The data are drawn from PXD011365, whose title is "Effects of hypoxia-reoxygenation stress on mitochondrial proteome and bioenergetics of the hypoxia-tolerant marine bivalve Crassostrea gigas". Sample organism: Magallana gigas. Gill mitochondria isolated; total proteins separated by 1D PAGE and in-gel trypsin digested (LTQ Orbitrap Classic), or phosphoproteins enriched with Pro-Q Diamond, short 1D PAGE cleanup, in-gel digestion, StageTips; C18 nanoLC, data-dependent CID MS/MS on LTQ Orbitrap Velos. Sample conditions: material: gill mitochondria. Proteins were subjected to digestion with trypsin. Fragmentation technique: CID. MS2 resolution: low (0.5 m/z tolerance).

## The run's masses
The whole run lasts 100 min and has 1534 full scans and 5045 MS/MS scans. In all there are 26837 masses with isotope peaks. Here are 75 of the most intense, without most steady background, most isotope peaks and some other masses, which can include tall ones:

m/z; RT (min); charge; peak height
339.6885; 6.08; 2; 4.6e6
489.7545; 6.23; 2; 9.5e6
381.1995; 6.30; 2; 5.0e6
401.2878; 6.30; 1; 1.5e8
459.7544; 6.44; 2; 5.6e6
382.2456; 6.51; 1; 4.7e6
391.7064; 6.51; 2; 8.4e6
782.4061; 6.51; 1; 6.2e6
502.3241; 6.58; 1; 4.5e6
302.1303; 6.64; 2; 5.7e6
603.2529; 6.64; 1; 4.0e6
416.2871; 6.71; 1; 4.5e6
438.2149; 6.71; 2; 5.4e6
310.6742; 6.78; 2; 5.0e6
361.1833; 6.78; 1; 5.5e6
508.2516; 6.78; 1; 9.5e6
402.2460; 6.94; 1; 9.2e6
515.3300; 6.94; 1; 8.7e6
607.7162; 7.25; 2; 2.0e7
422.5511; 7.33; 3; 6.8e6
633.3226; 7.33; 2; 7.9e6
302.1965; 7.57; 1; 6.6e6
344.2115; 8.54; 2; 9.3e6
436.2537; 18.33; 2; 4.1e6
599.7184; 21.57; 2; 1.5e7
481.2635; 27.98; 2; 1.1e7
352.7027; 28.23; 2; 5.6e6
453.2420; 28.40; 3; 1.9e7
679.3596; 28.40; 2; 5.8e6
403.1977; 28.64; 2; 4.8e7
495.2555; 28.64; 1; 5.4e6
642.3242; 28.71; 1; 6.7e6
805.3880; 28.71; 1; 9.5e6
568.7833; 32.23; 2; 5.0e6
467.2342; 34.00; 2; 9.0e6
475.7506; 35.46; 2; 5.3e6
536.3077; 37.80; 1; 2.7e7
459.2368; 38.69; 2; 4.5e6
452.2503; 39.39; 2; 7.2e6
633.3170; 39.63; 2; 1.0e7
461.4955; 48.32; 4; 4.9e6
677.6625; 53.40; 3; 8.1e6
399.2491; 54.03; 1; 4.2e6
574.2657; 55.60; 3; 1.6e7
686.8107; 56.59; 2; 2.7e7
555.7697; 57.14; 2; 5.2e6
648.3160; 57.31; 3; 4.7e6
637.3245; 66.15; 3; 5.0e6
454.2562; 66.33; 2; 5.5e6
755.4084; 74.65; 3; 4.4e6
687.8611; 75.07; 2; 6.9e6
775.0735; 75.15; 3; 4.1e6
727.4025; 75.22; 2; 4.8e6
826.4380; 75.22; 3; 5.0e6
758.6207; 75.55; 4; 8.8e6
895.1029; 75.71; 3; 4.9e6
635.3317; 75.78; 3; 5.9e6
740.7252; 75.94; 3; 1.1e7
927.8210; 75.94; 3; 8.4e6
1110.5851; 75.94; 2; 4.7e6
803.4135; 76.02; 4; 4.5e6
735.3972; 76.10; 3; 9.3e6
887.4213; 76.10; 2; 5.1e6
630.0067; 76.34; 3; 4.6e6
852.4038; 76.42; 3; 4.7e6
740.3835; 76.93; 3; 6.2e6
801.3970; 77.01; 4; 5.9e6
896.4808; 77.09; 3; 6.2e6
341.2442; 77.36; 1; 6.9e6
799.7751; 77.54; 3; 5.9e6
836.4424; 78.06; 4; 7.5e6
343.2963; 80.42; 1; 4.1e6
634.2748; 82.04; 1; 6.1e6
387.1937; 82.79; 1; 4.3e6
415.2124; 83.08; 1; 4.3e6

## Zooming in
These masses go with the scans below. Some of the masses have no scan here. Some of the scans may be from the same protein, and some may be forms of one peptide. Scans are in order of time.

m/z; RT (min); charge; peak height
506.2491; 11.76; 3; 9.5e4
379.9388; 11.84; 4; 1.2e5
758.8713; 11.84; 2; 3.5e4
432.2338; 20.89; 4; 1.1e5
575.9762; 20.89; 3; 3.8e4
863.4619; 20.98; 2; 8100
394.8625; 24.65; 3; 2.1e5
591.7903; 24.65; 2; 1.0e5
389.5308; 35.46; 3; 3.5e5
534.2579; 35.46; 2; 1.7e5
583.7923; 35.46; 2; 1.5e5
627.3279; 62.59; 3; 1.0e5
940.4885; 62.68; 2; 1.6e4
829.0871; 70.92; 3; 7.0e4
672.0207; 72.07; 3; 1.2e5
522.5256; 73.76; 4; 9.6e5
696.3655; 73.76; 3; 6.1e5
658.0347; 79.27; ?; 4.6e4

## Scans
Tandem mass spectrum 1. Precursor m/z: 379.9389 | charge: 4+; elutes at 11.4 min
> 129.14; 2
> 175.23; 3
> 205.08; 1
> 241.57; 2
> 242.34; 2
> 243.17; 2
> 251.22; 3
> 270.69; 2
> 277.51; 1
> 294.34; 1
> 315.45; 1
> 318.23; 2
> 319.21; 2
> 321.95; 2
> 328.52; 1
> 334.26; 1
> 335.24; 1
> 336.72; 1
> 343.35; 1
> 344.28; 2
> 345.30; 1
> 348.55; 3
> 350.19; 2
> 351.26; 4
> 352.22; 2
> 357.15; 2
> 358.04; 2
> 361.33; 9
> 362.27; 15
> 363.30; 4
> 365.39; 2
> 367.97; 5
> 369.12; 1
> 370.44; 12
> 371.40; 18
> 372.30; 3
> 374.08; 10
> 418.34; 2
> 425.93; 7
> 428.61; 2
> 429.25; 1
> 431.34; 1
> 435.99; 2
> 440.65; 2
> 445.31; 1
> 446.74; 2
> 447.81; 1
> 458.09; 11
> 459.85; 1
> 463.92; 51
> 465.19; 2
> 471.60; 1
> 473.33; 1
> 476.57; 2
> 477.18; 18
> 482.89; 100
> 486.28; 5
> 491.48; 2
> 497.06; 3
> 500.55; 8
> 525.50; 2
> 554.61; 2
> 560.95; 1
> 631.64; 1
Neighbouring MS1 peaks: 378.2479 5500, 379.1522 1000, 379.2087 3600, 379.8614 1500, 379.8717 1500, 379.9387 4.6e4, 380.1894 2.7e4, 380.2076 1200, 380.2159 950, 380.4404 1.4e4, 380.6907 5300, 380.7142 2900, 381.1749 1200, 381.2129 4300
Proposed peptides:
* AGNFKEMNAAHQAK, high
Peak annotations: 463.92 = y12+++; 370.44 = y7++

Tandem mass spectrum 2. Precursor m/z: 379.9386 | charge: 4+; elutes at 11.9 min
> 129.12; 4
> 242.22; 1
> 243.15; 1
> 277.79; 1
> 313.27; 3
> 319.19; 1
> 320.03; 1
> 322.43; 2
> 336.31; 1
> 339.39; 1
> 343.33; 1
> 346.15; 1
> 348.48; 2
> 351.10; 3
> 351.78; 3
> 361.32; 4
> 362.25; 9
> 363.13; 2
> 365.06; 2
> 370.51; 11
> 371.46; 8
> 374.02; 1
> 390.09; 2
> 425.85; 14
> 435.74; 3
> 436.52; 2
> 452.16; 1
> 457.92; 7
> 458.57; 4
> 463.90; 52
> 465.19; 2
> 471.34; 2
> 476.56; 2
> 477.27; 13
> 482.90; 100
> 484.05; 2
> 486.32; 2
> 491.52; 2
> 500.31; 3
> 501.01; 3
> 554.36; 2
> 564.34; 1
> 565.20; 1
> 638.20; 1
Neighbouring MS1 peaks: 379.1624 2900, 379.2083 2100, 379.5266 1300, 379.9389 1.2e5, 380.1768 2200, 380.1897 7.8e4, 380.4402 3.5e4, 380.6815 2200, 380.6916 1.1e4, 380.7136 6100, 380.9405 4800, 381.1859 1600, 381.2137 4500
Proposed peptides:
* AGNFKEMNAAHQAK, high
Peak annotations: 463.90 = y12+++; 425.85 = y11+++; 370.51 = y7++; 362.25 = a4+; 313.27 = y6++; 435.74 = y8++

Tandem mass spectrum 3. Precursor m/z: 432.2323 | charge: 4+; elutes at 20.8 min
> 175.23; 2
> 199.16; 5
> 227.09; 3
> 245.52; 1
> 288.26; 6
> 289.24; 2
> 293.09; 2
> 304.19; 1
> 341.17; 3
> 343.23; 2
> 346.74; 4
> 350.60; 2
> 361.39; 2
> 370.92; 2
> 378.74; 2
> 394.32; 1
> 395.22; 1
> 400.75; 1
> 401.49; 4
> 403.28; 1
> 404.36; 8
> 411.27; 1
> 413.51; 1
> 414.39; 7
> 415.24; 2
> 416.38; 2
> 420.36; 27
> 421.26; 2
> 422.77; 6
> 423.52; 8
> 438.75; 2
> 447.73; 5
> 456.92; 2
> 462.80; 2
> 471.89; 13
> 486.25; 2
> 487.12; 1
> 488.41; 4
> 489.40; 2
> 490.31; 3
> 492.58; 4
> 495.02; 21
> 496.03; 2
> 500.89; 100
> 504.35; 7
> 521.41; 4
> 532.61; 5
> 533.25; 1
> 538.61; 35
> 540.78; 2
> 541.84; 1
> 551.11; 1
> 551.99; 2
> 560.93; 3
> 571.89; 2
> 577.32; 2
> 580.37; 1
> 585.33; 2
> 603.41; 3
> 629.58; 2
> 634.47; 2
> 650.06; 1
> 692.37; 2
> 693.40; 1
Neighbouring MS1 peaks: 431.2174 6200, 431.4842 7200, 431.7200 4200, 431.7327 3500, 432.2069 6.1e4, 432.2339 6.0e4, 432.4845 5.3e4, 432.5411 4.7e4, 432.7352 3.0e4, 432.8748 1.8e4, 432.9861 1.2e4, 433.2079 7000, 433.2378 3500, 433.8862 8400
Proposed peptides:
* IINKDTVDRNESPPK, high
Peak annotations: 500.89 = y13+++; 538.61 = y14+++; 420.36 = y11+++; 471.89 = y8++; 199.16 = a2+; 571.89 = y10++

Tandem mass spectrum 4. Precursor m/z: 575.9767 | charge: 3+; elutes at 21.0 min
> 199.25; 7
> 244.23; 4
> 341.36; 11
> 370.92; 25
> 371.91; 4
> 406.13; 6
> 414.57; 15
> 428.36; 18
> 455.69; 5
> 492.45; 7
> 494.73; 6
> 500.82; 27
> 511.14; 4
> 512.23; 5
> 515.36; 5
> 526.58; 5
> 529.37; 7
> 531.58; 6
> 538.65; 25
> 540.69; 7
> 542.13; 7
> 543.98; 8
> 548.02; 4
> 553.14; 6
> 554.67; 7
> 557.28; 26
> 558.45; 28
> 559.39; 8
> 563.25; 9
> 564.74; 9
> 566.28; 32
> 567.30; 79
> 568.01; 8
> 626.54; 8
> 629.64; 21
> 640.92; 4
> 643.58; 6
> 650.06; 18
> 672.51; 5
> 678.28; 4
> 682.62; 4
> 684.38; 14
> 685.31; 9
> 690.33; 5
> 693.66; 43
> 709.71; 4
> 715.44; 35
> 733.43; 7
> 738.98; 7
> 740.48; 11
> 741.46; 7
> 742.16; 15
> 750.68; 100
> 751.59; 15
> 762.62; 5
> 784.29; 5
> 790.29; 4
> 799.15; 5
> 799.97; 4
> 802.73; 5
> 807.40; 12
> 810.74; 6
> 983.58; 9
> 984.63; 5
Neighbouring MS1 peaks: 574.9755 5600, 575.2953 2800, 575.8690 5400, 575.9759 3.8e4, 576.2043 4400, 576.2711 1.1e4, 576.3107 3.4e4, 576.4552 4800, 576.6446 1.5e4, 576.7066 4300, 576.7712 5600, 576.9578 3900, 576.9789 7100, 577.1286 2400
Proposed peptides:
* IINKDTVDRNESPPK, high
Peak annotations: 750.68 = y13++; 567.30 = b5-NH3+; 693.66 = y12++ or b12++; 566.28 = b5-H2O+; 500.82 = y13+++; 557.28 = y5+; 538.65 = y14+++; 629.64 = y11++; 428.36 = y4+; 650.06 = b11++; 742.16 = b13++; 414.57 = y7++; 684.38 = b12-H2O++ or y12-H2O++; 807.40 = y14++; 341.36 = y3+ or b3+; 199.25 = a2+; 244.23 = y2+

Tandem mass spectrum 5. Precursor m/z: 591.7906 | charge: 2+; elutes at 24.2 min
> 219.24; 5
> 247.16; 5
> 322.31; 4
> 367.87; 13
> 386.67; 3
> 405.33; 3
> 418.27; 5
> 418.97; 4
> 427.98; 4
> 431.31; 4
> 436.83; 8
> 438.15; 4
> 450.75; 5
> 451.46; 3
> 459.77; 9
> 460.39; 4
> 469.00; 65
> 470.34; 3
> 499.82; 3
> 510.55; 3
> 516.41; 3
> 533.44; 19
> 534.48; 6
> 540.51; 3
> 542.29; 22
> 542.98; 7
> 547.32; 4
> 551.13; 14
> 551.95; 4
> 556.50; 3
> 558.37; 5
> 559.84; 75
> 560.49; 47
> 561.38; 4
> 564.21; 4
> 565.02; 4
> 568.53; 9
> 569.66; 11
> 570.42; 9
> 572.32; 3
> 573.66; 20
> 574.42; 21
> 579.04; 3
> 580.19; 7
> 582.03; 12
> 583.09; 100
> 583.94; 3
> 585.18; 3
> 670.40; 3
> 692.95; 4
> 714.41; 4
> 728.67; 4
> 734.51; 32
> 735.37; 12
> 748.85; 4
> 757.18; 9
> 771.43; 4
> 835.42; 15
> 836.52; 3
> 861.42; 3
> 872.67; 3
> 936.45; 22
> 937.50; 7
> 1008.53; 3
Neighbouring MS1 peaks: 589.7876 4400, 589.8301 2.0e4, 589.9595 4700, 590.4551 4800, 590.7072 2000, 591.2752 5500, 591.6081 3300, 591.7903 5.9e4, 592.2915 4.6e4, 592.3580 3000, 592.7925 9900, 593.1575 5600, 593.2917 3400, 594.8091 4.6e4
Proposed peptides:
* VFTTHQM[Oxidation]FR, high
Peak annotations: 583.09 = prec-H2O++; 469.00 = y7++ or y3+; 734.51 = y5+; 936.45 = y7+; 542.29 = y8++; 533.44 = y8-H2O++; 835.42 = y6+; 367.87 = y5++; 735.37 = y5+ isotope; 459.77 = y7-H2O++; 937.50 = y7+ isotope; 580.19 = y4-NH3+; 247.16 = b2+; 219.24 = a2+; 322.31 = y2+; 714.41 = b6+; 861.42 = b7+; 836.52 = y6+ isotope; 1008.53 = b8+

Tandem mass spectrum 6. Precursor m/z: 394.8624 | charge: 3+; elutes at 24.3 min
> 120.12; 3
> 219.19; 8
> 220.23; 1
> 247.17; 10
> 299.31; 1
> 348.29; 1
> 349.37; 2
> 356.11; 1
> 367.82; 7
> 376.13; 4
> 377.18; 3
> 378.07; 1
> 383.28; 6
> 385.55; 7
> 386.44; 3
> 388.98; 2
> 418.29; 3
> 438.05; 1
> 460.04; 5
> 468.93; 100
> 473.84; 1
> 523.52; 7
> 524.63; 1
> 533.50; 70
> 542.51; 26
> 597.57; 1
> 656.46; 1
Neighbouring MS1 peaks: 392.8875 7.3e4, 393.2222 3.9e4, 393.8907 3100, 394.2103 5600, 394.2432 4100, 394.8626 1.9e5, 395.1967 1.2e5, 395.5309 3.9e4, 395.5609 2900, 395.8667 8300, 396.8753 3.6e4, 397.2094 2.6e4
The same neutral mass as scan 5, at another charge and at about the same time. Recurring here: that scan's b2+, y5++ and y8++.
Proposed peptides:
* VFTTHQM[Oxidation]FR, high
Peak annotations: 468.93 = y7++; 533.50 = y8-H2O++; 542.51 = y8++; 247.17 = b2+; 219.19 = a2+; 367.82 = y5++; 120.12 = F immonium; 418.29 = y6++; 388.98 = prec-H2O+++

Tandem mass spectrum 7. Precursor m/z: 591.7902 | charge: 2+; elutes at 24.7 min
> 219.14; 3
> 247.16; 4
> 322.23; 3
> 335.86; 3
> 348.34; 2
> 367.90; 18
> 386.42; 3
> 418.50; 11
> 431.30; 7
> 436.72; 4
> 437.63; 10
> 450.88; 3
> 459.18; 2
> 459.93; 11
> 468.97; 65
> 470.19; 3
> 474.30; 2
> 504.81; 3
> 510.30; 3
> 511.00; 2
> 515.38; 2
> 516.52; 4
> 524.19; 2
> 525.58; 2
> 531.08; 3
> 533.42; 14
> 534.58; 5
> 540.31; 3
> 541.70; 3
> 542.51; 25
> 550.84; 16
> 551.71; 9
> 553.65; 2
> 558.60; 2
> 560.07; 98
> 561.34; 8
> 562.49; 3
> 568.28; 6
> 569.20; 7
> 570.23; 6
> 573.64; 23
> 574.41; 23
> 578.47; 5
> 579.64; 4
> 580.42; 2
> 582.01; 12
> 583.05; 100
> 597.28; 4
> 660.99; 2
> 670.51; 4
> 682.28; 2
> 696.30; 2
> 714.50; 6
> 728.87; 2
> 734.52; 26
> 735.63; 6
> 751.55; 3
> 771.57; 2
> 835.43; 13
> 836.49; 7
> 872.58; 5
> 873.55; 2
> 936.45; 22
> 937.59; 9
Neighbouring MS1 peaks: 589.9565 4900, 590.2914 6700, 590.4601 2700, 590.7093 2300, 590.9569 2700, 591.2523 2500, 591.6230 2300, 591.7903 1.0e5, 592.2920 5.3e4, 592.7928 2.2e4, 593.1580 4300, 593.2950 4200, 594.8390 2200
Same neutral mass as scan 6, at another charge and at about the same time. Recurring here: scan 6's b2+, y5++, y6++ and y8++.
Proposed peptides:
* VFTTHQM[Oxidation]FR, high
Peak annotations: 583.05 = prec-H2O++; 468.97 = y7++ or y3+; 734.52 = y5+; 542.51 = y8++; 936.45 = y7+; 367.90 = y5++; 533.42 = y8-H2O++; 835.43 = y6+; 418.50 = y6++; 459.93 = y7-H2O++; 937.59 = y7+ isotope; 836.49 = y6+ isotope; 735.63 = y5+ isotope; 714.50 = b6+; 568.28 = b5-H2O+; 597.28 = y4+; 247.16 = b2+; 322.23 = y2+; 219.14 = a2+; 348.34 = b3+; 696.30 = b6-H2O+

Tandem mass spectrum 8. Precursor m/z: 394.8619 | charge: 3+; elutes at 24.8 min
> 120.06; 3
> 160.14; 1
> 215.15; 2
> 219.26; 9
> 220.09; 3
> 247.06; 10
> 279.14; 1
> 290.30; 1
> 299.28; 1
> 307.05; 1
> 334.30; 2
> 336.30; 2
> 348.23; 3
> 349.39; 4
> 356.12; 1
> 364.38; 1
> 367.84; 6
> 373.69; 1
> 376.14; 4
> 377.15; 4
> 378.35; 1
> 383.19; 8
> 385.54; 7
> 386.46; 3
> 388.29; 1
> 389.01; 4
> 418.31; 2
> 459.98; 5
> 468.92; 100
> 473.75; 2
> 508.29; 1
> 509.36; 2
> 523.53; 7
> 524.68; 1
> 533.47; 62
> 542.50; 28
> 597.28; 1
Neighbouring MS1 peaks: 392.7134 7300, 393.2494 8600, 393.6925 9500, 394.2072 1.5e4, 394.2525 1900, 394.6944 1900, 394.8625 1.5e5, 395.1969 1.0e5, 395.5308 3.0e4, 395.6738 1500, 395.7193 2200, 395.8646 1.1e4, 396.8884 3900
The same precursor as scan 6. The peaks in common include scan 6's b2+, y5++, y7++ and y8++.
Proposed peptides:
* VFTTHQM[Oxidation]FR, fairly high
Peak annotations: 468.92 = y7++; 533.47 = y8-H2O++; 542.50 = y8++; 247.06 = b2+; 219.26 = a2+; 367.84 = y5++; 389.01 = prec-H2O+++; 120.06 = F immonium; 348.23 = b3+

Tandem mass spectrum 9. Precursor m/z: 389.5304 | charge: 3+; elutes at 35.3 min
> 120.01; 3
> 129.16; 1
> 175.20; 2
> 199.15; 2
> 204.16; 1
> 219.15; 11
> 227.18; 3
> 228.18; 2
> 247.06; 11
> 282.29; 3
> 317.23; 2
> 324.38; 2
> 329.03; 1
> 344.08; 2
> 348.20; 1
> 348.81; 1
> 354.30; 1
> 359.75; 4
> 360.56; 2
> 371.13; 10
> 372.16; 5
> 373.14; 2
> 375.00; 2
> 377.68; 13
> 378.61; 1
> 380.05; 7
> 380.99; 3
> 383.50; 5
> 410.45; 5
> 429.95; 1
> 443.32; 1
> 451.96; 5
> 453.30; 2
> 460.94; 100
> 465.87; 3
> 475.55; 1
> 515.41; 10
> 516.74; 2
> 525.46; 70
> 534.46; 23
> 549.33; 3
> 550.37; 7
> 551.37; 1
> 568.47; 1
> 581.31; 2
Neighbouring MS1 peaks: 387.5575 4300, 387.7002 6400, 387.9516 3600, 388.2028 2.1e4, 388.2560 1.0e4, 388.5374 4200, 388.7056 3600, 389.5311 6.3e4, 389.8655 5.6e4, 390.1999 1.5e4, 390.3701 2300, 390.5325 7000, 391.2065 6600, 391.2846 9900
Against scan 8, this peptide measures about 15.99 Da lighter. The peaks in common include scan 8's b2+. Moved by the same mass, divided by the ion's charge: scan 8's y5++ to 359.75, y7++ to 460.94, y8++ to 534.46.
Proposed peptides:
* VFTTHQMFR, high
Peak annotations: 460.94 = y7++; 525.46 = y8-H2O++; 534.46 = y8++; 219.15 = a2+; 247.06 = b2+; 410.45 = y6++; 359.75 = y5++; 120.01 = F immonium; 227.18 = y3++; 453.30 = y3+

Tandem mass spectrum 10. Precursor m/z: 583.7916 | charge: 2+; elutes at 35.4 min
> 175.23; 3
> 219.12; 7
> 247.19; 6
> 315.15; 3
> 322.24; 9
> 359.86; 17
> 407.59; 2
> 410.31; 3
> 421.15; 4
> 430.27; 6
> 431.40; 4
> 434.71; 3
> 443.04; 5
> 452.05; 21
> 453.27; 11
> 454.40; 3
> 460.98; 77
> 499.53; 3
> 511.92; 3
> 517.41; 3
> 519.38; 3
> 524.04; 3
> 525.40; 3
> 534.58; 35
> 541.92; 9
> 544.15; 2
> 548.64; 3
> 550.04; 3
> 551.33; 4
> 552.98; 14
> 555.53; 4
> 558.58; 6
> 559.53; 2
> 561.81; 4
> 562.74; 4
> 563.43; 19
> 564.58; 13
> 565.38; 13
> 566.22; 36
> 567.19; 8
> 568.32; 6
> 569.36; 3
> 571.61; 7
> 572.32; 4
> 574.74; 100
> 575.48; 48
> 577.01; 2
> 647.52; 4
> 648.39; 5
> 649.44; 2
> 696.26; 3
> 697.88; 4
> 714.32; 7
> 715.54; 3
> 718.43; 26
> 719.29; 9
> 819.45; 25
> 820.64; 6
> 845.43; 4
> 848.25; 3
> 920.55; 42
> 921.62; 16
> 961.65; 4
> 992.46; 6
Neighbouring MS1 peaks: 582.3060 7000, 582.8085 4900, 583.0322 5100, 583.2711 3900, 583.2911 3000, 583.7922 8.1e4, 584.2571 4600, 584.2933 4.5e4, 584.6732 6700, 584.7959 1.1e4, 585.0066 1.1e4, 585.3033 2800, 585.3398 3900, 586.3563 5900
The same neutral mass as scan 9, at another charge and at about the same time. Recurring here: scan 9's b2+, y3+, y5++, y7++ and y8++.
Proposed peptides:
* VFTTHQMFR, high
Peak annotations: 574.74 = prec-H2O++; 460.98 = y7++; 920.55 = y7+; 534.58 = y8++; 718.43 = y5+; 819.45 = y6+; 452.05 = y7-H2O++; 359.86 = y5++; 921.62 = y7+ isotope; 453.27 = y3+; 322.24 = y2+; 719.29 = y5+ isotope; 714.32 = b6+; 219.12 = a2+; 992.46 = b8+; 247.19 = b2+; 820.64 = y6+ isotope; 845.43 = b7+; 454.40 = y3+ isotope; 175.23 = y1+

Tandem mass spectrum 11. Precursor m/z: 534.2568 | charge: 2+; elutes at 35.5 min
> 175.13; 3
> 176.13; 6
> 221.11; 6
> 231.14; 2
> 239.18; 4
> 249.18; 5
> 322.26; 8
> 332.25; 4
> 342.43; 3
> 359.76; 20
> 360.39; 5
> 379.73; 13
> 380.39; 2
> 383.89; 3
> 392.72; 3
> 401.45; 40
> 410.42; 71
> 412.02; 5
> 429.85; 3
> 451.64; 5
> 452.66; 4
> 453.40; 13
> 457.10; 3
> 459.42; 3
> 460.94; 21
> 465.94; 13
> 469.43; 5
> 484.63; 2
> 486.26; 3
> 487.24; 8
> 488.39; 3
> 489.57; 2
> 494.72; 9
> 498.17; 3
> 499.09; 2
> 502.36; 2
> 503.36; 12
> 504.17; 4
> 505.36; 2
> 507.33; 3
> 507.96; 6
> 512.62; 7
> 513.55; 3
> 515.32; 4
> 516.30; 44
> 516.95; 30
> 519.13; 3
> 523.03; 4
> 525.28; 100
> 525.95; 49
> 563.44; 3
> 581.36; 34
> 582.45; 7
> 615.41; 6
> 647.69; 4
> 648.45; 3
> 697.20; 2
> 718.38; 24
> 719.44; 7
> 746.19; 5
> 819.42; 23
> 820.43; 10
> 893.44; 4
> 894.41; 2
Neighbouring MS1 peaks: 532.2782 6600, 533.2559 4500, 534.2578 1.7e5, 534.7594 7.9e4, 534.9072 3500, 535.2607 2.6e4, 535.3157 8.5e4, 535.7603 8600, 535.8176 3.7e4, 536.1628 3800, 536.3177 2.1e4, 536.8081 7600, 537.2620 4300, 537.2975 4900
Relative to scan 10, the neutral mass is about 99.07 Da lighter. The two peak together, so the shorter may have broken off the longer in the ion source. Recurring here: scan 10's y1+, y3+, y5+, y5++, y6+ and y7++. Shifted by that mass: scan 10's b6+ to 615.41 (b5+ here), b8+ to 893.44 (b7+ here).
Proposed peptides:
* FTTHQMFR, high
Peak annotations: 525.28 = prec-H2O++; 410.42 = y6++; 401.45 = y6-H2O++; 581.36 = y4+; 718.38 = y5+; 819.42 = y6+; 460.94 = y7++; 359.76 = y5++; 453.40 = y3+; 820.43 = y6+ isotope; 487.24 = b4+; 719.44 = y5+ isotope; 582.45 = y4+ isotope; 615.41 = b5+; 221.11 = a2+; 249.18 = b2+; 332.25 = b3-H2O+; 893.44 = b7+; 488.39 = b4+ isotope; 175.13 = y1+; 894.41 = b7+ isotope; 231.14 = b2-H2O+

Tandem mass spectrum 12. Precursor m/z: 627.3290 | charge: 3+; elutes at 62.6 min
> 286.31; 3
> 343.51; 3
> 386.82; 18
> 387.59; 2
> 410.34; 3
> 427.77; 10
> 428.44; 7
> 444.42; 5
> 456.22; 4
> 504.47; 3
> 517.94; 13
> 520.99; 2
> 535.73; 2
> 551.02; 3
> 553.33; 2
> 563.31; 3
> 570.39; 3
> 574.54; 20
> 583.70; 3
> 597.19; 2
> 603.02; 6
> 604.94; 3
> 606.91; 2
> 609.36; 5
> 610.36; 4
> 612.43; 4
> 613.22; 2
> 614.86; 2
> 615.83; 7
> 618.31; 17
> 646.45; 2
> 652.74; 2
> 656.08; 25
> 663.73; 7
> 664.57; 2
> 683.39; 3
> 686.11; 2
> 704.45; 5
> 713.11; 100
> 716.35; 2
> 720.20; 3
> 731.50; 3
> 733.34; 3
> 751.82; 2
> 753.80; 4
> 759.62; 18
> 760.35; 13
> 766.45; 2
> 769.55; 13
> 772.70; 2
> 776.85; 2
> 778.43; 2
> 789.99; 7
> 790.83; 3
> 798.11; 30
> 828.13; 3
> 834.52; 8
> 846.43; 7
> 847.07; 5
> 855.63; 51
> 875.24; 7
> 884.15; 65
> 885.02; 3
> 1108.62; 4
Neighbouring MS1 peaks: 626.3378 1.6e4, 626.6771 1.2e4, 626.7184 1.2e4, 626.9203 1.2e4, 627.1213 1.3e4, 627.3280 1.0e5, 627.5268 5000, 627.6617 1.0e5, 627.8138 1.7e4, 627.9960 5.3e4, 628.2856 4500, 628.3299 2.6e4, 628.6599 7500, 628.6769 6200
Proposed peptides:
* IGDGINYLFDSGVRPTR, high
Peak annotations: 713.11 = y12++; 884.15 = y16++; 855.63 = y15++; 798.11 = y14++; 656.08 = y11++; 574.54 = y10++; 386.82 = y7++; 760.35 = y13-H2O++; 769.55 = y13++; 517.94 = y9++; 846.43 = b8+; 444.42 = y8++; 456.22 = b5+; 1108.62 = b10+; 570.39 = b6+; 733.34 = b7+; 716.35 = b7-NH3+

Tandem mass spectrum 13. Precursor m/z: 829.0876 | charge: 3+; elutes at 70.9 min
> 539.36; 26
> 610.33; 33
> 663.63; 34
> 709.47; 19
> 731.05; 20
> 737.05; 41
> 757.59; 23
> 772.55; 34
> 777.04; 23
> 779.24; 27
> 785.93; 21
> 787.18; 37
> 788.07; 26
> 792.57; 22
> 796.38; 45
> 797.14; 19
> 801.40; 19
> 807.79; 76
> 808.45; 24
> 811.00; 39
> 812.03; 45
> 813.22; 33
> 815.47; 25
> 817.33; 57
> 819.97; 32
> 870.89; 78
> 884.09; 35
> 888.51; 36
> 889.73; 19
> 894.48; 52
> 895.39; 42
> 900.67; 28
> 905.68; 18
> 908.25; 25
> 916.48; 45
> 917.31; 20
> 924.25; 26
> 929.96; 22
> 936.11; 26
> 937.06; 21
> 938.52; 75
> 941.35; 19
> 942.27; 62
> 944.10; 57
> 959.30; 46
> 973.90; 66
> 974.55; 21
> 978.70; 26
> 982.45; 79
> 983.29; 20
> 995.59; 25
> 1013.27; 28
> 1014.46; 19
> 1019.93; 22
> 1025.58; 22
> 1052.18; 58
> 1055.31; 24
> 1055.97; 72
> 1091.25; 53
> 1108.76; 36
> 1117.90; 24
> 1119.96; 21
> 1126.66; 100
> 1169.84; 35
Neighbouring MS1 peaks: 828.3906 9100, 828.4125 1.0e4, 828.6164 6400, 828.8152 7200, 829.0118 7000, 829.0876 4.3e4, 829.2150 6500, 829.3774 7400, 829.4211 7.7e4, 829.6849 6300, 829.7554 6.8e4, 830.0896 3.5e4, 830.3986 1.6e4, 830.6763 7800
Proposed peptides:
* GVIINTSSVAAFDGQMGQVAYAASK, high
Peak annotations: 1126.66 = b23++; 807.79 = y16++; 938.52 = b19++; 1055.97 = b21++; 973.90 = b20++; 1052.18 = y21++; 1091.25 = b22++; 894.48 = y9+; 796.38 = b16++; 737.05 = y14++; 1108.76 = y22++; 772.55 = y15++ or b8+; 663.63 = y13++; 610.33 = y6+; 539.36 = y5+; 1025.58 = y10+; 731.05 = b15++; 709.47 = y7+

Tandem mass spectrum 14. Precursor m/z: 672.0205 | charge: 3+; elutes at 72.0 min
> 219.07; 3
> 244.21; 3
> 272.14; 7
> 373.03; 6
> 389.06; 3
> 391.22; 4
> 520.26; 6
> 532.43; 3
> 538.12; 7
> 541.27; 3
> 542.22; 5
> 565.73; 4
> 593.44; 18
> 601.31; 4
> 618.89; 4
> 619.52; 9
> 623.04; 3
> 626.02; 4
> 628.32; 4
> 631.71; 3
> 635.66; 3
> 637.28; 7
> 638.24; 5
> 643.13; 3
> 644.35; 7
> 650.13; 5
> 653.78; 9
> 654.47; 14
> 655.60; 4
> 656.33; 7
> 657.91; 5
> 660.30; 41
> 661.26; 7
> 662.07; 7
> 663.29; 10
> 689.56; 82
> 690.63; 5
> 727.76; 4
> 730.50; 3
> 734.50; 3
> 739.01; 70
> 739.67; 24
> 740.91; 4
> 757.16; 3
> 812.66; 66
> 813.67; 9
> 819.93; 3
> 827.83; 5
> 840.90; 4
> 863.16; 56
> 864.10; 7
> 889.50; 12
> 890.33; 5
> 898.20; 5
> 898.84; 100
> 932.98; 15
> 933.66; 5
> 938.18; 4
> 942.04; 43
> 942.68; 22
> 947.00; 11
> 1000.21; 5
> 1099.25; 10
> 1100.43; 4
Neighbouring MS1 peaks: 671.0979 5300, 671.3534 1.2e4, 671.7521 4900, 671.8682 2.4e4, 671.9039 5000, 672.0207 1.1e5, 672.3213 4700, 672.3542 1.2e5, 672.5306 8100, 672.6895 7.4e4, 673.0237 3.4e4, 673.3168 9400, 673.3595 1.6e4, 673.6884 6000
Proposed peptides:
* MSATFVGNTTAIQELFKR, fairly high
Peak annotations: 898.84 = y16++; 689.56 = y12++; 739.01 = y13++; 812.66 = y14++; 863.16 = y15++; 942.04 = y17++; 593.44 = y16-H2O+++; 932.98 = y17-H2O++; 889.50 = y16-H2O++; 538.12 = b5+; 272.14 = b3-H2O+; 637.28 = b6+; 520.26 = b5-H2O+; 391.22 = b4+; 219.07 = b2+; 541.27 = b11++

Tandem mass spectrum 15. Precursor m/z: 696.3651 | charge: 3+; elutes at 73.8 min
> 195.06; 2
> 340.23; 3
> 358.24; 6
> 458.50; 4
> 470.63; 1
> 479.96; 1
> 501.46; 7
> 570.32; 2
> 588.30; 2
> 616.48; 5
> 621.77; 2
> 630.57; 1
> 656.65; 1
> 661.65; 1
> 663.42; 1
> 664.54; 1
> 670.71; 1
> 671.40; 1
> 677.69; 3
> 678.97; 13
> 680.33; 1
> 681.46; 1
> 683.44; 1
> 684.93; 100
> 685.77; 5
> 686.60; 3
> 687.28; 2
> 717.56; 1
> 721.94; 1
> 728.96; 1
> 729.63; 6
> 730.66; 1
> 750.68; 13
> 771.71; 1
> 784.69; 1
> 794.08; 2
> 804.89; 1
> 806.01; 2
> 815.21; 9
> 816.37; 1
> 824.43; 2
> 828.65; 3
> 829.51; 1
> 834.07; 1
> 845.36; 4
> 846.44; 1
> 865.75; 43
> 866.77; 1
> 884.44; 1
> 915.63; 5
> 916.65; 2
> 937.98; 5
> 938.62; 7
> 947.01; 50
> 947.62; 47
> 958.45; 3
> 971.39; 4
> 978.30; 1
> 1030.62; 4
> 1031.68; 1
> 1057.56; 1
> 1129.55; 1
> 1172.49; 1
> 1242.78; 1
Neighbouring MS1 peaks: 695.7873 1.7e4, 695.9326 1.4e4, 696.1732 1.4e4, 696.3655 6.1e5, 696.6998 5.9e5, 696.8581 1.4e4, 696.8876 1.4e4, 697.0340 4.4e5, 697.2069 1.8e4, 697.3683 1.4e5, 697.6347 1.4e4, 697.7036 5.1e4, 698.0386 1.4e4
Proposed peptides:
* GHYTEGAELVDSVLDVVRK, high
Peak annotations: 947.01 = y17++; 865.75 = y16++; 750.68 = y14++; 815.21 = y15++; 501.46 = y4+; 729.63 = y6+; 358.24 = b3+; 915.63 = y8+; 616.48 = y5+; 937.98 = y17-H2O++; 458.50 = y8++; 1030.62 = y9+; 845.36 = b8+; 958.45 = b9+; 828.65 = y7+; 340.23 = b3-H2O+; 794.08 = b15++; 588.30 = b5+; 916.65 = y8+ isotope; 829.51 = y7+ isotope; 1031.68 = y9+ isotope; 730.66 = y6+ isotope; 846.44 = b8+ isotope

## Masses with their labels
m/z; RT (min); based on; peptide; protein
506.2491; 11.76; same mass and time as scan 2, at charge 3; AGNFKEMNAAHQAK; Uncharacterized protein (K1R4R5)
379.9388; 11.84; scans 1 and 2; AGNFKEMNAAHQAK; Uncharacterized protein (K1R4R5)
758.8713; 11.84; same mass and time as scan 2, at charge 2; AGNFKEMNAAHQAK; Uncharacterized protein (K1R4R5)
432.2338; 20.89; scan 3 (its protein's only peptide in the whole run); IINKDTVDRNESPPK; Protein preY, mitochondrial (A0A8W8JSS8) (rests on one peptide)
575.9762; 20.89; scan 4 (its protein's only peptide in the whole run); IINKDTVDRNESPPK; Protein preY, mitochondrial (A0A8W8JSS8) (rests on one peptide)
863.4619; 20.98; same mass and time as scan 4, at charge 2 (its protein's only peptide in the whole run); IINKDTVDRNESPPK; Protein preY, mitochondrial (A0A8W8JSS8) (rests on one peptide)
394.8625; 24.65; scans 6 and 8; VFTTHQM[Oxidation]FR; Uncharacterized protein (K1R4R5)
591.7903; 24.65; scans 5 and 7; VFTTHQM[Oxidation]FR; Uncharacterized protein (K1R4R5)
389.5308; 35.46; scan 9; VFTTHQMFR; Uncharacterized protein (K1R4R5)
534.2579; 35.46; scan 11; FTTHQMFR; Uncharacterized protein (K1R4R5)
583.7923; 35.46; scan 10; VFTTHQMFR; Uncharacterized protein (K1R4R5)
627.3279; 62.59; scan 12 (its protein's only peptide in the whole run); IGDGINYLFDSGVRPTR; MACPF domain-containing protein (A0A8W8KSJ3) (rests on one peptide)
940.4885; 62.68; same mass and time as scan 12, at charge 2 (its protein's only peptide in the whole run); IGDGINYLFDSGVRPTR; MACPF domain-containing protein (A0A8W8KSJ3) (rests on one peptide)
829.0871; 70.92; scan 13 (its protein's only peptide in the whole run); GVIINTSSVAAFDGQMGQVAYAASK; 3-hydroxyacyl-CoA dehydrogenase type-2 (K1QDS1) (rests on one peptide)
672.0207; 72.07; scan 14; MSATFVGNTTAIQELFKR; Tubulin beta chain (Q5NT88)
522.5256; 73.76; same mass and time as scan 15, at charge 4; GHYTEGAELVDSVLDVVRK; a variant or close relative of Tubulin beta chain (Q5NT88)
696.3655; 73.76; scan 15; GHYTEGAELVDSVLDVVRK; a variant or close relative of Tubulin beta chain (Q5NT88)
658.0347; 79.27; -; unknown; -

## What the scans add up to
- Scans 1, 2, 5, 6, 7, 8, 9, 10 and 11: 3 peptides of Uncharacterized protein (CGI_10005411, K1R4R5, Magallana gigas). These scans cover residues 47-60 and 84-92 of its 100 residues.
- Scans 14 and 15: 2 peptides of Tubulin beta chain (Q5NT88, Magallana gigas) or of its close relatives.